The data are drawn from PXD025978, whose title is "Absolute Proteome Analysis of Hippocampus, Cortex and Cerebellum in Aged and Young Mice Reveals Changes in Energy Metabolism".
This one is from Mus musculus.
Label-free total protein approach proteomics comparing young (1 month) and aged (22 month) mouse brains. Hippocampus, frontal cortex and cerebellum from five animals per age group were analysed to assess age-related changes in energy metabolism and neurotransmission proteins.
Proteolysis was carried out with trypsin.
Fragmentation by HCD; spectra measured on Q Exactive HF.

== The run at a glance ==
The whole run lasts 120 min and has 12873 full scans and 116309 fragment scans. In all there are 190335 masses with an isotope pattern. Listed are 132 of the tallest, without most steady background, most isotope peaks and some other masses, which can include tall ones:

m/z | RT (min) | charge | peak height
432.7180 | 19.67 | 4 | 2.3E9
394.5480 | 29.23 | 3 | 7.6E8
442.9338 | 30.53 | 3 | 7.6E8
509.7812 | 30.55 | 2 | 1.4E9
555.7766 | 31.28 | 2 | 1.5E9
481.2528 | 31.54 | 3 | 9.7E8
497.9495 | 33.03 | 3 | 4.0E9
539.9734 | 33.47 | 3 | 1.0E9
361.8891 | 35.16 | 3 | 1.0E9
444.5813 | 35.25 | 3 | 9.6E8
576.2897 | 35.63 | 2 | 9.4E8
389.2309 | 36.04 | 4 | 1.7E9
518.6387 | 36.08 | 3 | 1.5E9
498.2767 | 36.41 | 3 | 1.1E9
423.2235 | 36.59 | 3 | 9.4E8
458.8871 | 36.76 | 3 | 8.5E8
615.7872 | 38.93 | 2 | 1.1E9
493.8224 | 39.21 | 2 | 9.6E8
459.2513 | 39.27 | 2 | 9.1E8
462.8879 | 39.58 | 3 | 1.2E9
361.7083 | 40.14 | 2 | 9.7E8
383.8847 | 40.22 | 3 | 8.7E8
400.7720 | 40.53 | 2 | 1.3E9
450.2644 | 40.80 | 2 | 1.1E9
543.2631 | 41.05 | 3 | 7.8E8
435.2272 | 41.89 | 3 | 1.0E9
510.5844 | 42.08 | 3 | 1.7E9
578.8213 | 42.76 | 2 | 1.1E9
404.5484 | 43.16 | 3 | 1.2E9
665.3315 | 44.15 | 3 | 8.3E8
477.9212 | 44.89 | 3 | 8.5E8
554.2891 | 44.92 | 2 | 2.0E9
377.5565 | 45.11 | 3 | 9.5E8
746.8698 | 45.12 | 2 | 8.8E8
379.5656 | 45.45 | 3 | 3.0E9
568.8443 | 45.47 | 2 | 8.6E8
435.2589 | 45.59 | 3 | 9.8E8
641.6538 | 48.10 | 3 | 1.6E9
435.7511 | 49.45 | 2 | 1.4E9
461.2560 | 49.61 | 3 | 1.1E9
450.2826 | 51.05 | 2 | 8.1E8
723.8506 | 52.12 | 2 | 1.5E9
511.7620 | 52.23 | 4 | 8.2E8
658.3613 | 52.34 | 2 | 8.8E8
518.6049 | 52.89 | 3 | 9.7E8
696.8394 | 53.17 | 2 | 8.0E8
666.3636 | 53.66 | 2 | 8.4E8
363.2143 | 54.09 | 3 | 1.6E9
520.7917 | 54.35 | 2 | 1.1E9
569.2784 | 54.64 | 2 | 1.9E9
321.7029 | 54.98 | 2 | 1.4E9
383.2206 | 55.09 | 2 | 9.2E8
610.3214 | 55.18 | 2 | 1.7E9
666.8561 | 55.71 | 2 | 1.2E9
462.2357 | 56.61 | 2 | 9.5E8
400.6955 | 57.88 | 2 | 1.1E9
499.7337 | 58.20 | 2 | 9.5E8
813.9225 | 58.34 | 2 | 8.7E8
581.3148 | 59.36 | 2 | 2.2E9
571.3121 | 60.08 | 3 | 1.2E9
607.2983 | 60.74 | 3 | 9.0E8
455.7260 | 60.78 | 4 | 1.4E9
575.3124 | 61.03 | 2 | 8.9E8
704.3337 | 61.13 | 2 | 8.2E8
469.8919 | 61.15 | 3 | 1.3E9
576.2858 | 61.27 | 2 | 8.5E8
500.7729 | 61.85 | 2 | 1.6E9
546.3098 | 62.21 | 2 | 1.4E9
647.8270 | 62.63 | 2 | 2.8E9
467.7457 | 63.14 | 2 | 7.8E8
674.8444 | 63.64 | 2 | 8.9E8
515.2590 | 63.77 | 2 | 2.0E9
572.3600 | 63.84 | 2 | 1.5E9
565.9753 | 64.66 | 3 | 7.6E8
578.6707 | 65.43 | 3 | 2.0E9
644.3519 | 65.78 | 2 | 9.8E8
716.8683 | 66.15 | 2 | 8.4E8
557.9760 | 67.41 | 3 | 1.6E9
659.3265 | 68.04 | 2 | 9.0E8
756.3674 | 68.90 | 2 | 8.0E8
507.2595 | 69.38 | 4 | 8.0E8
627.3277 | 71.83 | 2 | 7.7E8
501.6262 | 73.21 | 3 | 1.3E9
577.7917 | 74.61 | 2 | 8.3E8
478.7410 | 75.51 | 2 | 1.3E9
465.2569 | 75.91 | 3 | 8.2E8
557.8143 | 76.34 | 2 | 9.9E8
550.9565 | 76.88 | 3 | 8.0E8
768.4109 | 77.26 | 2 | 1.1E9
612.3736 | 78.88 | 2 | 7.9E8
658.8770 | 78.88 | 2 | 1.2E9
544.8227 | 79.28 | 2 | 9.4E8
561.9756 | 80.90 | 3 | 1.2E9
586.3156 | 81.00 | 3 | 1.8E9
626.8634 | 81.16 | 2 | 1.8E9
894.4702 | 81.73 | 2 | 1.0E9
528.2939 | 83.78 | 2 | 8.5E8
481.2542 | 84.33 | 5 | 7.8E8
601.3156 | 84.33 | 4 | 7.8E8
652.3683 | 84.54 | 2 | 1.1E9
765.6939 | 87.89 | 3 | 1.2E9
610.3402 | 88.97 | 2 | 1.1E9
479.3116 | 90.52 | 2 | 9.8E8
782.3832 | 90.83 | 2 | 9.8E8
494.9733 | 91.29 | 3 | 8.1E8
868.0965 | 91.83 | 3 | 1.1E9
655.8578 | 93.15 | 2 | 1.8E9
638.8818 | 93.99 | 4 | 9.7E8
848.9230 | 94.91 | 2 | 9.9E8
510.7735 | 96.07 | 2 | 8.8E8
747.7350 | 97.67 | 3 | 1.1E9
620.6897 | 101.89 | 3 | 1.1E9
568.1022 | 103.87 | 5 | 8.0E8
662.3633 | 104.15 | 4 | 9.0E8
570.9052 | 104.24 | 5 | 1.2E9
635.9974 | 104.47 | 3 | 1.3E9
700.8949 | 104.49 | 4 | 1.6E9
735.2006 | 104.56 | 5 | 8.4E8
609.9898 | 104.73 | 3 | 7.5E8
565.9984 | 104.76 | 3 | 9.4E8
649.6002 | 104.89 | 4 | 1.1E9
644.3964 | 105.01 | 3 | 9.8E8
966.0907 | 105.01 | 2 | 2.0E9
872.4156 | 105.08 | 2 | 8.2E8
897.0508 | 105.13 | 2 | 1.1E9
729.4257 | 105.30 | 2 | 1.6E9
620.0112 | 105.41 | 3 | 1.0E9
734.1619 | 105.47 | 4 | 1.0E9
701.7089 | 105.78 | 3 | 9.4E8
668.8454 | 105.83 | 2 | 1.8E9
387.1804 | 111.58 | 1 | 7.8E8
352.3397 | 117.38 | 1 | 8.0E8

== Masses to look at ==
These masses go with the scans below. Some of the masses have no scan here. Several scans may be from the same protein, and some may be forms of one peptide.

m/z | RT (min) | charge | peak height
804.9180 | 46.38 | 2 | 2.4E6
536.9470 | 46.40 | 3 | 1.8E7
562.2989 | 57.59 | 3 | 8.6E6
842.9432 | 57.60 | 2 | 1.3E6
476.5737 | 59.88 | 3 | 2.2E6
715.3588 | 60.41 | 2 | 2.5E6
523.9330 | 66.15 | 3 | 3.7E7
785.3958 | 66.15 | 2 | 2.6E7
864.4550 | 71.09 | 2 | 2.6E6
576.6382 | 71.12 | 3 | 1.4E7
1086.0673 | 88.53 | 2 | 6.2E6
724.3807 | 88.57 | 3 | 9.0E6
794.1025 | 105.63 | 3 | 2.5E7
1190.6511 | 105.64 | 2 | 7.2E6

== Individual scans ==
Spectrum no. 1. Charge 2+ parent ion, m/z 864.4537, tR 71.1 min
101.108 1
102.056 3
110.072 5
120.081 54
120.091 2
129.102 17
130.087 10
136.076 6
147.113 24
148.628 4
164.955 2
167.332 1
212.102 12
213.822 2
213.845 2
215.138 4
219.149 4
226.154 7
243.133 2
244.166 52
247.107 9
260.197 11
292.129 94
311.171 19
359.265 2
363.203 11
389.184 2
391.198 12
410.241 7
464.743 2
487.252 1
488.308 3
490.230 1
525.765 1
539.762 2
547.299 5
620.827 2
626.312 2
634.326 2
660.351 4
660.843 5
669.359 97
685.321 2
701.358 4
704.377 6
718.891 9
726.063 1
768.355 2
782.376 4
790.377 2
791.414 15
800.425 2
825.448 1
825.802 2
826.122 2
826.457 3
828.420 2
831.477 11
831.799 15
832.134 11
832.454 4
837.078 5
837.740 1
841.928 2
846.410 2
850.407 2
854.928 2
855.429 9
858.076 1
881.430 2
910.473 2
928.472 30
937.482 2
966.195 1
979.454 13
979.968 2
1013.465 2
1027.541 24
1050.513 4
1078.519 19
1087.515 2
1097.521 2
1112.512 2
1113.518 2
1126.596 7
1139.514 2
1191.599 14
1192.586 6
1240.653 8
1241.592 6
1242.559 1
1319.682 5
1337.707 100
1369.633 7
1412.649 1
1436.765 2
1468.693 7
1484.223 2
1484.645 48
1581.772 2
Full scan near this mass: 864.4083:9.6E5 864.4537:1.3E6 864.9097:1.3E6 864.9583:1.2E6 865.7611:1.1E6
Peptide: SGFVPNVVHSSEEVIK (confidence 0.99)
Protein: Ras-related protein Rab-39B (Rab39b, Q8BHC1)
Peak identities:
1337.71  y12
669.36  y12^2
292.13  b3
120.08  imm F
928.47  y8
1027.54  y9
147.11  y1
311.17  VPN internal
129.10  y1-H2O
791.41  y7
391.20  b4
212.10  PN internal
363.20  a4
260.20  y2
130.09  y1-NH3
718.89  y13^2
1240.65  y11
410.24  VPNV internal
1369.63  b13
1468.69  b14
1126.60  y10
704.38  y6
110.07  imm H
1319.68  y12-H2O
660.84  y12-NH3^2
547.30  PNVVH internal
660.35  y12-H2O^2
701.36  b7
488.31  y4
102.06  imm E
359.27  y3
937.48  b9
620.83  y11^2
685.32  b13^2
800.43  b8
464.74  y8^2
1581.77  b15
634.33  PNVVHS internal
1436.77  y13
910.47  y8-H2O
101.11  imm K

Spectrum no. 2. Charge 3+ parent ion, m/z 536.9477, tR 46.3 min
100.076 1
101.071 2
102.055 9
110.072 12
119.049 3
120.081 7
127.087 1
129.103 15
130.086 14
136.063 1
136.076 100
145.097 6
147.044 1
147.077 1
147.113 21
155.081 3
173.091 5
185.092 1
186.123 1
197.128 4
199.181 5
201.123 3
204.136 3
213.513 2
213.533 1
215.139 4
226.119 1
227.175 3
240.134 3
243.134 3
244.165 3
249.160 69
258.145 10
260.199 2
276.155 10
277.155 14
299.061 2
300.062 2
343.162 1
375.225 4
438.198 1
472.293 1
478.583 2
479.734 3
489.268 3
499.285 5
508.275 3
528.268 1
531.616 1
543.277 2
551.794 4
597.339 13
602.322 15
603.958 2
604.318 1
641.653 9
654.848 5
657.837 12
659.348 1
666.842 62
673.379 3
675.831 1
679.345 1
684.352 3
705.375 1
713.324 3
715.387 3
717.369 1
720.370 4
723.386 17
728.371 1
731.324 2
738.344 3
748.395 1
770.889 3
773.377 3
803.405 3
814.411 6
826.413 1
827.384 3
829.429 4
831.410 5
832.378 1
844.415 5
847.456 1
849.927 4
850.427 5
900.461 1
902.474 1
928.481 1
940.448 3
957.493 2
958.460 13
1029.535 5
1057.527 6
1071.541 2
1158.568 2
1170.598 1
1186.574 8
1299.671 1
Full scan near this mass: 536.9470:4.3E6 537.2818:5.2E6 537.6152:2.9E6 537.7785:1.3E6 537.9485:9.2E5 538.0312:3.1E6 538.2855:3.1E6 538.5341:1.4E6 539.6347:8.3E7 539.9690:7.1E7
Peptide: YIETSARDAINVEK (confidence 0.99)
Protein: Ras-related protein Rab-39B (Rab39b, Q8BHC1)
Peak identities:
136.08  imm Y
249.16  a2
666.84  y12^2
147.11  y1
723.39  y13^2
602.32  y11^2
129.10  y1-H2O
130.09  y1-NH3
277.16  b2
657.84  y12-H2O^2
276.16  y2
258.15  y2-H2O
102.06  imm E
375.23  y3
215.14  IE-CO internal
551.79  y10^2
803.41  b7-H2O
489.27  y4
243.13  IE internal
508.28  y9^2
673.38  y6
543.28  y10-NH3^2
343.16  NVE internal

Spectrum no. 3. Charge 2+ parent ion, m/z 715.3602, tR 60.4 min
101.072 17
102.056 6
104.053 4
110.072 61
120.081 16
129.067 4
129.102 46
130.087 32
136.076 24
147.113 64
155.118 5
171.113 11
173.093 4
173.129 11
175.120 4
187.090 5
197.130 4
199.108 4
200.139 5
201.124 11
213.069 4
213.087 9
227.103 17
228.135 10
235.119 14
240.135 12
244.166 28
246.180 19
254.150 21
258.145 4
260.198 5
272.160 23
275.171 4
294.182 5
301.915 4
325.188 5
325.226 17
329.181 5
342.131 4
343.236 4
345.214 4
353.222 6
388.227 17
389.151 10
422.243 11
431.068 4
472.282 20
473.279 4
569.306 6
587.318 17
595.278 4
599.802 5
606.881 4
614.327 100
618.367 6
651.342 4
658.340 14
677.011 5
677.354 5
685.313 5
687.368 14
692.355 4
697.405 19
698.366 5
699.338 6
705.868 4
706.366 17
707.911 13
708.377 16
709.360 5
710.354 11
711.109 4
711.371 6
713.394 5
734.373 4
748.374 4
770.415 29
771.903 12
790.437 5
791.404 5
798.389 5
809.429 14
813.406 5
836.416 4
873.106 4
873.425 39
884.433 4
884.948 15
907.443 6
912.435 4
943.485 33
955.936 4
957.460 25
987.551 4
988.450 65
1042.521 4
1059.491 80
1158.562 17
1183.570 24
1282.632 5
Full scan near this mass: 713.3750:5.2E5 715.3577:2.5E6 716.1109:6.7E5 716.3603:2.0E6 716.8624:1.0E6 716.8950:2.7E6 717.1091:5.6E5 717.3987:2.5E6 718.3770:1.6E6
Peptide: LGTVADCGVPEARAA (confidence 0.99)
Protein: Succinate-semialdehyde dehydrogenase, mitochondrial (Aldh5a1, Q8BWF0)
Peak identities:
614.33  y6
1059.49  y11
988.45  y10
873.43  y9
770.42  y8
244.17  a3
272.16  b3
254.15  b3-H2O
388.23  y4
1158.56  y12
240.14  GTV-H2O internal
171.11  b2
389.15  VADC internal
102.06  imm E
353.22  b4-H2O
713.39  y7
329.18  GTVA internal
798.39  b9-H2O
258.15  GTV internal

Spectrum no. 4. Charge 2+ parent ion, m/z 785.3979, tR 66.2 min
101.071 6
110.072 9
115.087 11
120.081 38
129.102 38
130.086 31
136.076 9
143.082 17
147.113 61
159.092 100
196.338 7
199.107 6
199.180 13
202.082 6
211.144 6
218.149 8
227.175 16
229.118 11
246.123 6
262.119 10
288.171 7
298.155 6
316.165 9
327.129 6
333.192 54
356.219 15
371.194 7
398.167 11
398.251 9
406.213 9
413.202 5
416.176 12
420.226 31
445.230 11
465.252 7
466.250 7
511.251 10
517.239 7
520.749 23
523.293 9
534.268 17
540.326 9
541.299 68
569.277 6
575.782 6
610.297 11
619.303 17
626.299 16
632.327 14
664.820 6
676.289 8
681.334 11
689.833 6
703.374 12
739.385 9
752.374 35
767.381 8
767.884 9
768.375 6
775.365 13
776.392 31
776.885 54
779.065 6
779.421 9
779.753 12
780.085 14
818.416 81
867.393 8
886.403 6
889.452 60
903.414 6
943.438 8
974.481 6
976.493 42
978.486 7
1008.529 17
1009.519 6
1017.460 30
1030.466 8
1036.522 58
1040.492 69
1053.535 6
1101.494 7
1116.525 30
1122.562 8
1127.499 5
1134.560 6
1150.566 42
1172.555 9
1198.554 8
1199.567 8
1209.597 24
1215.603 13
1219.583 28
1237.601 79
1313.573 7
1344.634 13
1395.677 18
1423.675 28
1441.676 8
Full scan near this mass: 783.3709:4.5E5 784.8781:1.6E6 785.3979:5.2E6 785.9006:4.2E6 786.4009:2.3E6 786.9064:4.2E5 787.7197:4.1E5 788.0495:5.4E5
Peptide: AAVRAAYDAFNSWK (confidence 0.99)
Protein: Succinate-semialdehyde dehydrogenase, mitochondrial (Aldh5a1, Q8BWF0)
Peak identities:
159.09  imm W
818.42  b8
1237.60  b12
147.11  y1
889.45  b9
1036.52  b10
333.19  y2
776.89  precursor-NH3^2
1150.57  b11
129.10  y1-H2O
120.08  imm F
752.37  y6
130.09  y1-NH3
776.39  precursor-H2O^2
420.23  y3
1219.58  b12-H2O
1423.68  b13
1209.60  a12
1395.68  a13
619.30  b12^2
1008.53  a10
534.27  y4
143.08  b2
115.09  a2
445.23  b9^2
681.33  y5
610.30  b12-H2O^2
262.12  FN internal
316.17  y2-NH3
398.25  b4
136.08  imm Y
540.33  b6
1030.47  y8
867.39  y7
1101.49  y9
517.24  y4-NH3
664.82  y11^2
202.08  NS internal
575.78  b11^2
Likely co-fragmented peptide: AALDGTPGM(+15.99)IGYGMAK, 2+, precursor 784.88. Ions: y2 218.15, b4 371.19, y4 406.21, y5 569.28, y6 626.30, y7 739.39, y9 943.44, y10 1040.49, y12 1198.55

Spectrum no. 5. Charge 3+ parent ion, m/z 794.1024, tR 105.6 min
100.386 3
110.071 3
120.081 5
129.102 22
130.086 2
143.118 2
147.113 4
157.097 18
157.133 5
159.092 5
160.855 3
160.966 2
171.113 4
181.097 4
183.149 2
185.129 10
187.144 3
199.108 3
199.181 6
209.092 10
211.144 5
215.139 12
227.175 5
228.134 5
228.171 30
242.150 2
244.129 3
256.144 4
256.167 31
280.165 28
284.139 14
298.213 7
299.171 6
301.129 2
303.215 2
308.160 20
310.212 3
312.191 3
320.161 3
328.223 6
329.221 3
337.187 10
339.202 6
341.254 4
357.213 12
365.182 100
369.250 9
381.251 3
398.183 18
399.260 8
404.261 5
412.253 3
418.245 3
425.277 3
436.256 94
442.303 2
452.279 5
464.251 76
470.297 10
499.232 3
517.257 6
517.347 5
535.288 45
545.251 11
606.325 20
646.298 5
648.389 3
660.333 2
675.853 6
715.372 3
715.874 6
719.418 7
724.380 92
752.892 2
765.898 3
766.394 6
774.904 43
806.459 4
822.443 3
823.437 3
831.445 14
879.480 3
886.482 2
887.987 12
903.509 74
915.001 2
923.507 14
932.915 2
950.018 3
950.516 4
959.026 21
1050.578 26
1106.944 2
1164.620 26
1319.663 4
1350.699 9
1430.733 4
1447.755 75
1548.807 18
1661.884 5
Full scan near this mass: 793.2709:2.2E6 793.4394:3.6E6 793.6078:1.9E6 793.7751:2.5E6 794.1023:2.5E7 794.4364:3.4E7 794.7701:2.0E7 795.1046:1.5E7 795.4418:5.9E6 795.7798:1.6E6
Peptide: (-17.03)-QPVGVAAIITPWNFPSAMITRK (confidence 0.99)
Protein: Succinate-semialdehyde dehydrogenase, mitochondrial (Aldh5a1, Q8BWF0)
Peak identities:
365.18  b4
436.26  a5
724.38  y12^2
464.25  b5
1447.76  y12
903.51  y8
535.29  b6
774.90  y13^2
256.17  VGV internal
280.17  a3
1164.62  y10
1050.58  y9
129.10  y1-H2O
959.03  y17^2
606.33  b7
308.16  b3
1548.81  y13
398.18  PWN internal
157.10  VG internal
831.45  y14^2
284.14  PW internal
923.51  y16^2
215.14  IT internal
887.99  y15^2
545.25  PWNF internal
185.13  AI internal
337.19  a4
209.09  b2
369.25  AAII internal
1350.70  y11
399.26  AIIT internal
298.21  AII internal
675.85  y11^2
328.22  IIT internal
299.17  GVAA internal
766.39  y13-NH3^2
199.18  II-CO internal
228.13  GVA internal
404.26  y3
227.18  II internal
157.13  AI-CO internal
1661.88  b16
517.35  y4
120.08  imm F
159.09  imm W
147.11  y1
806.46  y7
1430.73  y12-NH3
256.14  PW-CO internal
950.52  y17-NH3^2
181.10  a2
171.11  VA internal
499.23  TPWN internal
187.14  IT-CO internal
715.37  y12-H2O^2
199.11  TP internal
648.39  y5
312.19  ITP internal
950.02  y17-H2O^2
765.90  y13-H2O^2
822.44  y14-H2O^2
425.28  IITP internal
879.48  y15-NH3^2
310.21  IIT-H2O internal
242.15  VAA internal
886.48  y8-NH3
130.09  y1-NH3
915.00  y16-NH3^2
301.13  WN internal
143.12  VA-CO internal
303.22  y2

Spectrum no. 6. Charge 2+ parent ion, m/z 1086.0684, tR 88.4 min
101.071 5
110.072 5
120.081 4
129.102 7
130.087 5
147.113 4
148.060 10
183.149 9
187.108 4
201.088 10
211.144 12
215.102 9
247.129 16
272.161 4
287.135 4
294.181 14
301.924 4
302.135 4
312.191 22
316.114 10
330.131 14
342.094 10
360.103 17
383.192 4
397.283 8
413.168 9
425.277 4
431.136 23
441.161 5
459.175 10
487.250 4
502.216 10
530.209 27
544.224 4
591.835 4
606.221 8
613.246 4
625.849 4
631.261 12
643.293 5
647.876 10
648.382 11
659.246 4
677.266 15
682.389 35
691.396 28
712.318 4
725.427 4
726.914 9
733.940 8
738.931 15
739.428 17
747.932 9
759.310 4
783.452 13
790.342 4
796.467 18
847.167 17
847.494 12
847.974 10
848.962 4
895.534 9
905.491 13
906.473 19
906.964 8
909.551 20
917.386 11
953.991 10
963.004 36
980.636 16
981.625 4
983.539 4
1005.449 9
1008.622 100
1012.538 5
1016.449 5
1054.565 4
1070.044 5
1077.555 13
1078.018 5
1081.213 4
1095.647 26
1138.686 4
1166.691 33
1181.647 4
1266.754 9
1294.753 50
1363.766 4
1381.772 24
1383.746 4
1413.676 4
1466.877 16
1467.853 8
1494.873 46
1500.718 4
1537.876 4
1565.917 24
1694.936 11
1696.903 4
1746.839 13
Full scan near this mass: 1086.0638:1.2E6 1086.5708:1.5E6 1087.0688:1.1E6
Peptide: LPTISQRIVSAQSLAEDDVE (confidence 0.99)
Protein: Mitochondrial import receptor subunit TOM20 homolog (Tomm20, Q9DCC8)
Peak identities:
1008.62  b9
1294.75  b12
1494.87  b14
963.00  b18^2
682.39  b13-H2O^2
1166.69  b11
691.40  b13^2
1095.65  b10
1381.77  b13
1565.92  b15
312.19  b3
909.55  b8
796.47  b7
739.43  b14-NH3^2
360.10  EDD internal
1466.88  a14
247.13  y2
738.93  b14-H2O^2
677.27  y6
330.13  DDV internal
294.18  b3-H2O
905.49  b17^2
783.45  b15^2
1077.56  precursor-NH3^2
1746.84  y16
211.14  b2
1694.94  b16
648.38  b12^2 iso1
201.09  AE internal
847.97  b16^2
148.06  y1
647.88  b12^2
459.18  y4-H2O
316.11  AED internal
342.09  EDD-H2O internal
953.99  b18-H2O^2
747.93  b14^2
1266.75  a12
215.10  DV internal
1005.45  y9
183.15  a2
397.28  a4
606.22  y5
1012.54  b19^2
101.07  imm Q
1363.77  b13-H2O
187.11  VS internal
425.28  b4
659.25  y6-H2O
287.14  SAQ internal
790.34  y7
272.16  SLA internal

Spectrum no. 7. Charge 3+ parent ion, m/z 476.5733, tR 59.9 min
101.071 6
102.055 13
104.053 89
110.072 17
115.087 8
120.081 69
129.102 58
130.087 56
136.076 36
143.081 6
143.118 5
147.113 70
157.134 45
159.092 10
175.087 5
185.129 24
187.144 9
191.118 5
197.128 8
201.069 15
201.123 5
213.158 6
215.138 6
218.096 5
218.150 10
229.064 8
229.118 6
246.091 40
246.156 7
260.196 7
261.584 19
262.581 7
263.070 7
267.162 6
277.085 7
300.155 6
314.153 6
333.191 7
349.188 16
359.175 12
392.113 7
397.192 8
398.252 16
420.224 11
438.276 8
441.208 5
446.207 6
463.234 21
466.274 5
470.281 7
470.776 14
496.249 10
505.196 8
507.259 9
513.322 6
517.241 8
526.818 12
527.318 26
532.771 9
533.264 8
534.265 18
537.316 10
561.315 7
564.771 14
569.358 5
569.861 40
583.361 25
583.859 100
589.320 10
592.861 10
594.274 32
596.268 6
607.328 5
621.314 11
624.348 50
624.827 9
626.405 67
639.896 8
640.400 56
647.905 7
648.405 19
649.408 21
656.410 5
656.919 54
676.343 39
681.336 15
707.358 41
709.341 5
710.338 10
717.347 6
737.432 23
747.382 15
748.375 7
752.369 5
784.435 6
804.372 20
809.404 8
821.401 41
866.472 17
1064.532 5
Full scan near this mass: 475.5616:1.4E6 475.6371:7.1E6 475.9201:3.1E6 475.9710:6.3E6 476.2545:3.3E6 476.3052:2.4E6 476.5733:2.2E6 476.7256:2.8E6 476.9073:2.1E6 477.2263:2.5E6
Against scan 4, this peptide measures about 142.08 Da lighter. The peaks in common include that scan's y1, y2, y3, y4, y5 and y6. Shifted by that mass: scan 4's b6 to 398.25 (b4 here), b8 to 676.34 (b6 here), b9 to 747.38 (b7 here).
Peptide: VRAAYDAFNSWK (confidence 0.99)
Protein: Succinate-semialdehyde dehydrogenase, mitochondrial (Aldh5a1, Q8BWF0)
Peak identities:
147.11  y1
120.08  b2-NH3^2
129.10  y1-H2O
130.09  y1-NH3
676.34  b6
136.08  imm Y
534.27  y4
398.25  b4
681.34  y5
747.38  b7
420.22  y3
159.09  imm W
517.24  y4-NH3
561.32  b5
333.19  y2
752.37  y6
191.12  b4-NH3^2

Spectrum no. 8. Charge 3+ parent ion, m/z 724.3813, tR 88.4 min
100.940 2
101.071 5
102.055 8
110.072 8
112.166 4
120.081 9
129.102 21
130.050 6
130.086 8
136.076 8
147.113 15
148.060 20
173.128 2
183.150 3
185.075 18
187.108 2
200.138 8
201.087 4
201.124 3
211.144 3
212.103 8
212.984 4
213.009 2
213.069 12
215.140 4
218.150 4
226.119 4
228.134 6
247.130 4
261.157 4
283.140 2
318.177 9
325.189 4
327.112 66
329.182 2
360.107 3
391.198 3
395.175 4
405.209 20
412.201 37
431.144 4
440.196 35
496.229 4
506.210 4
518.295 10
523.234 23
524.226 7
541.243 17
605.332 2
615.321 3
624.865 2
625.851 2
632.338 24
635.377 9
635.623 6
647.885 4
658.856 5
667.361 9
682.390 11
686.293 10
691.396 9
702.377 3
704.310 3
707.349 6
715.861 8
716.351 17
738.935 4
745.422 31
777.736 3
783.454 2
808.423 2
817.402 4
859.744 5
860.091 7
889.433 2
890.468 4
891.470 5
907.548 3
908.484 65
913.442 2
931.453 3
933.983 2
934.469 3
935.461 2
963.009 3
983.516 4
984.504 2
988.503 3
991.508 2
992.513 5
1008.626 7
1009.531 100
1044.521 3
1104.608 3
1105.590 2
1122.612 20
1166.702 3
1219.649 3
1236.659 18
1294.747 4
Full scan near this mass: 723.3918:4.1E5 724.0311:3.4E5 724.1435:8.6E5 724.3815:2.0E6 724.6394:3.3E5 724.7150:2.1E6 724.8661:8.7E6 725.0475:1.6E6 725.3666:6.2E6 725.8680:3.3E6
Same neutral mass as scan 6, in a different charge state and at about the same time. The peaks in common include scan 6's b11, b12, b12^2, b13^2, b15^2, b18^2, y1 and y2.
Peptide: LPTISQRIVSAQSLAEDDVE (confidence 0.90)
Protein: Mitochondrial import receptor subunit TOM20 homolog (Tomm20, Q9DCC8)
Peak identities:
148.06  y1
682.39  b13-H2O^2
691.40  b13^2
102.06  imm E
1008.63  b9
130.05  y1-H2O
101.07  imm Q
738.94  b14-H2O^2
247.13  y2
647.89  b12^2
1294.75  b12
211.14  b2
963.01  b18^2
1166.70  b11
183.15  a2
783.45  b15^2

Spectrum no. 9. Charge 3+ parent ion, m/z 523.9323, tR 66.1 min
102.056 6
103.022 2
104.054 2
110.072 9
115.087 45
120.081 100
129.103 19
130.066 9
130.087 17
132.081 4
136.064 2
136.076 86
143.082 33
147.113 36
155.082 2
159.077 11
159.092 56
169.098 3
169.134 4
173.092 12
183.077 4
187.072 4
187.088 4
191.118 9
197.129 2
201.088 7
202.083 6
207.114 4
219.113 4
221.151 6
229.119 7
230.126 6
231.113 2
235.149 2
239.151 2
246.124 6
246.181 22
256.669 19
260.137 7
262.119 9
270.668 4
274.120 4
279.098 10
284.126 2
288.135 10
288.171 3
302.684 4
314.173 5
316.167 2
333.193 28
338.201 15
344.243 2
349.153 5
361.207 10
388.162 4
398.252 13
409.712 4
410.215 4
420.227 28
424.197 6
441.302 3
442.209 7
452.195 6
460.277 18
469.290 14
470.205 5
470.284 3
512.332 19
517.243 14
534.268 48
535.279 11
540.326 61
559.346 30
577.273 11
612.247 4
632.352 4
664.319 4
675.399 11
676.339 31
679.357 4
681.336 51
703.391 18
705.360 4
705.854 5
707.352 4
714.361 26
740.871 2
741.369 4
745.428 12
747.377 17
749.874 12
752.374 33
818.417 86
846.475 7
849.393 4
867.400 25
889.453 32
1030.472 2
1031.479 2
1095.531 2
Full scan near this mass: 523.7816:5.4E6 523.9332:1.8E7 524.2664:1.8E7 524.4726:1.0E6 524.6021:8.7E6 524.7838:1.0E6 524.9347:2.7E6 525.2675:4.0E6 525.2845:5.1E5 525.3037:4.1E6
The same neutral mass as scan 4, in a different charge state and at about the same time. The peaks in common include scan 4's y1, y2, y3, y4, y5, y6, y7 and y8.
Peptide: AAVRAAYDAFNSWK (confidence 0.99)
Protein: Succinate-semialdehyde dehydrogenase, mitochondrial (Aldh5a1, Q8BWF0)
Peak identities:
120.08  imm F
818.42  b8
136.08  imm Y
540.33  b6
159.09  imm W
681.34  y5
534.27  y4
115.09  a2
147.11  y1
752.37  y6
143.08  b2
889.45  b9
333.19  y2
420.23  y3
714.36  y12^2
867.40  y7
512.33  a6
129.10  y1-H2O
703.39  b7
130.09  y1-NH3
517.24  y4-NH3
469.29  b5
398.25  b4
749.87  y13^2
159.08  DA-CO internal
675.40  a7
279.10  YD internal
191.12  b4-NH3^2
262.12  FN internal
246.12  SW-CO internal
202.08  NS internal
349.15  FNS internal
270.67  b6^2
219.11  AF internal
741.37  y13-NH3^2
274.12  SW internal
849.39  y7-H2O
187.07  DA internal
409.71  b8^2
388.16  NSW internal
235.15  b5^2
316.17  y2-NH3
1031.48  y8 iso1
1030.47  y8
740.87  y13-H2O^2
Likely co-fragmented peptide: EATWVVDVK, 2+, precursor 523.78. Ions: b2 201.09, y2 246.18, y3 361.21, y4 460.28, y5 559.35, y6 745.43, y7 846.48

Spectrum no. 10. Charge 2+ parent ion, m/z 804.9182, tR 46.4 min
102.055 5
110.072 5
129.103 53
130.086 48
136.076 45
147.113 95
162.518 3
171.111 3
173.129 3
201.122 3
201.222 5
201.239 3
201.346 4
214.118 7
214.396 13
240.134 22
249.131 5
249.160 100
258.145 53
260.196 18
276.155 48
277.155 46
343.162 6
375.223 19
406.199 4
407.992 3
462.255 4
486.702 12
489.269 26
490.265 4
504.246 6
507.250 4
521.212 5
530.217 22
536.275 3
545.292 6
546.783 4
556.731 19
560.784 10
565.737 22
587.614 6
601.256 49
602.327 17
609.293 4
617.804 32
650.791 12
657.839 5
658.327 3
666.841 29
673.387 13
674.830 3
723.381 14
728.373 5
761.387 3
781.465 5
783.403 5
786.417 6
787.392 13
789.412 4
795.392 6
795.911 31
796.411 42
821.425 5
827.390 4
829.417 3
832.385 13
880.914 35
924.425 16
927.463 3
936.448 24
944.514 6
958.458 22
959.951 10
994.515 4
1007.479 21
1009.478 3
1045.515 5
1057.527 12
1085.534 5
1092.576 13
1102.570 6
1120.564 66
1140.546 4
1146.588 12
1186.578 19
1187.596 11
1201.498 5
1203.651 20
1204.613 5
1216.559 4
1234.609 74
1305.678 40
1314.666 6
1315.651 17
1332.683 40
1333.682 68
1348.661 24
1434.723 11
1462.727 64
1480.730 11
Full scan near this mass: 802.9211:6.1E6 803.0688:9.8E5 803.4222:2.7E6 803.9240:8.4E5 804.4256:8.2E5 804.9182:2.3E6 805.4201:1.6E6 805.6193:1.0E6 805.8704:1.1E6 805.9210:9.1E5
Same neutral mass as scan 2, in a different charge state and at about the same time. Shared peaks include scan 2's y1, y2, y3, y4, y6, y11^2, y12^2 and y13^2.
Peptide: YIETSARDAINVEK (confidence 0.99)
Protein: Ras-related protein Rab-39B (Rab39b, Q8BHC1)
Peak identities:
249.16  a2
147.11  y1
1234.61  b11
1333.68  b12
1120.56  b10
1462.73  b13
258.15  y2-H2O
129.10  y1-H2O
276.16  y2
130.09  y1-NH3
277.16  b2
136.08  imm Y
796.41  precursor-NH3^2
1332.68  y12
1305.68  a12
617.80  b11^2
795.91  precursor-H2O^2
666.84  y12^2
489.27  y4
936.45  b8
1007.48  b9
1203.65  y11
375.22  y3
602.33  y11^2
1315.65  b12-H2O
723.38  y13^2
673.39  y6
1092.58  a10
1434.72  a13
560.78  b10^2
214.12  NV internal
944.51  y8
343.16  NVE internal
1314.67  y12-H2O
504.25  b9^2
1102.57  y10
102.06  imm E
657.84  y12-H2O^2
821.43  b7
609.29  b11-NH3^2
406.20  b3
507.25  b4
658.33  b12-H2O^2

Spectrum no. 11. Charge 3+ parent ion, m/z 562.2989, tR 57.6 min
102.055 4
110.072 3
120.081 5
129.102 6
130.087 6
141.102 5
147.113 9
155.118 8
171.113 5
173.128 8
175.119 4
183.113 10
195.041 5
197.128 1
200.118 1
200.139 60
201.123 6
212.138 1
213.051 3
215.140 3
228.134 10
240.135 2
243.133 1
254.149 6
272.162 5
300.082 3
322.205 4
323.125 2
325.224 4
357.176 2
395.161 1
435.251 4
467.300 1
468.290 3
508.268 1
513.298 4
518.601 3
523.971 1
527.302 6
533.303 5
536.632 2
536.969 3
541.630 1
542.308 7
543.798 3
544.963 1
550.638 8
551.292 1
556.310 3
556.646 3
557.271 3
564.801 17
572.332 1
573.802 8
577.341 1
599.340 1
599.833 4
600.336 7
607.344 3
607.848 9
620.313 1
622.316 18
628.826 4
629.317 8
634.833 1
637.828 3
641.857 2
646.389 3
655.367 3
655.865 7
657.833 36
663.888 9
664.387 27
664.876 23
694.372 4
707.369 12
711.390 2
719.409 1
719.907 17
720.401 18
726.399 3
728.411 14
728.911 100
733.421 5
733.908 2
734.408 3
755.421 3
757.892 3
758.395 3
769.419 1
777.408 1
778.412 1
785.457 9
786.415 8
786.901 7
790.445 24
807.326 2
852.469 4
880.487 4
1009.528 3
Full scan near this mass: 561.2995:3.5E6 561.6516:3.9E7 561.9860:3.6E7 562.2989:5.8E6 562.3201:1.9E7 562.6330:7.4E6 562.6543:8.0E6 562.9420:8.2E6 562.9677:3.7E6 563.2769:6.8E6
Peptide: LGTVADCGVPEARAAVR (confidence 0.99)
Protein: Succinate-semialdehyde dehydrogenase, mitochondrial (Aldh5a1, Q8BWF0)
Peak identities:
657.83  y13^2
622.32  y12^2
564.80  y11^2
707.37  y14^2
254.15  b3-H2O
171.11  b2
272.16  b3
175.12  y1
322.21  y6^2
435.25  y8^2
102.06  imm E
513.30  y10^2
852.47  y8-NH3
755.42  y7-NH3
758.40  y15^2 iso1
757.89  y15^2

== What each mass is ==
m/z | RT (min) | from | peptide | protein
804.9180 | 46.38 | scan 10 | YIETSARDAINVEK | Rab39b
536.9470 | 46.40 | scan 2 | YIETSARDAINVEK | Rab39b
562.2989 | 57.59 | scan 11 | LGTVADCGVPEARAAVR | Aldh5a1
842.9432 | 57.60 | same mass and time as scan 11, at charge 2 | LGTVADCGVPEARAAVR | Aldh5a1
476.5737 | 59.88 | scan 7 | VRAAYDAFNSWK | Aldh5a1
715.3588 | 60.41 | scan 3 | LGTVADCGVPEARAA | Aldh5a1
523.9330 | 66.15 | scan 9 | AAVRAAYDAFNSWK | Aldh5a1
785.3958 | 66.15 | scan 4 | AAVRAAYDAFNSWK | Aldh5a1
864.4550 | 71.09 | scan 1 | SGFVPNVVHSSEEVIK | Rab39b
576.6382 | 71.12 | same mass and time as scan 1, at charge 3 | SGFVPNVVHSSEEVIK | Rab39b
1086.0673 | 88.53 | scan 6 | LPTISQRIVSAQSLAEDDVE | Tomm20
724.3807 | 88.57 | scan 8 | LPTISQRIVSAQSLAEDDVE | Tomm20
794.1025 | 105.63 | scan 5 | (-17.03)-QPVGVAAIITPWNFPSAMITRK | Aldh5a1
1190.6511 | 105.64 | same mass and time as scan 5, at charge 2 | (-17.03)-QPVGVAAIITPWNFPSAMITRK | Aldh5a1

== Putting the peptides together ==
- Scans 1, 2 and 10: 2 peptides of Ras-related protein Rab-39B (Rab39b, Q8BHC1). These scans cover residues 149-162 and 191-206 of its 213 residues.
- Scans 3, 4, 5, 7, 9 and 11: 5 peptides of Succinate-semialdehyde dehydrogenase, mitochondrial (Aldh5a1, Q8BWF0). These scans cover residues 75-101 and 181-202 of its 523 residues.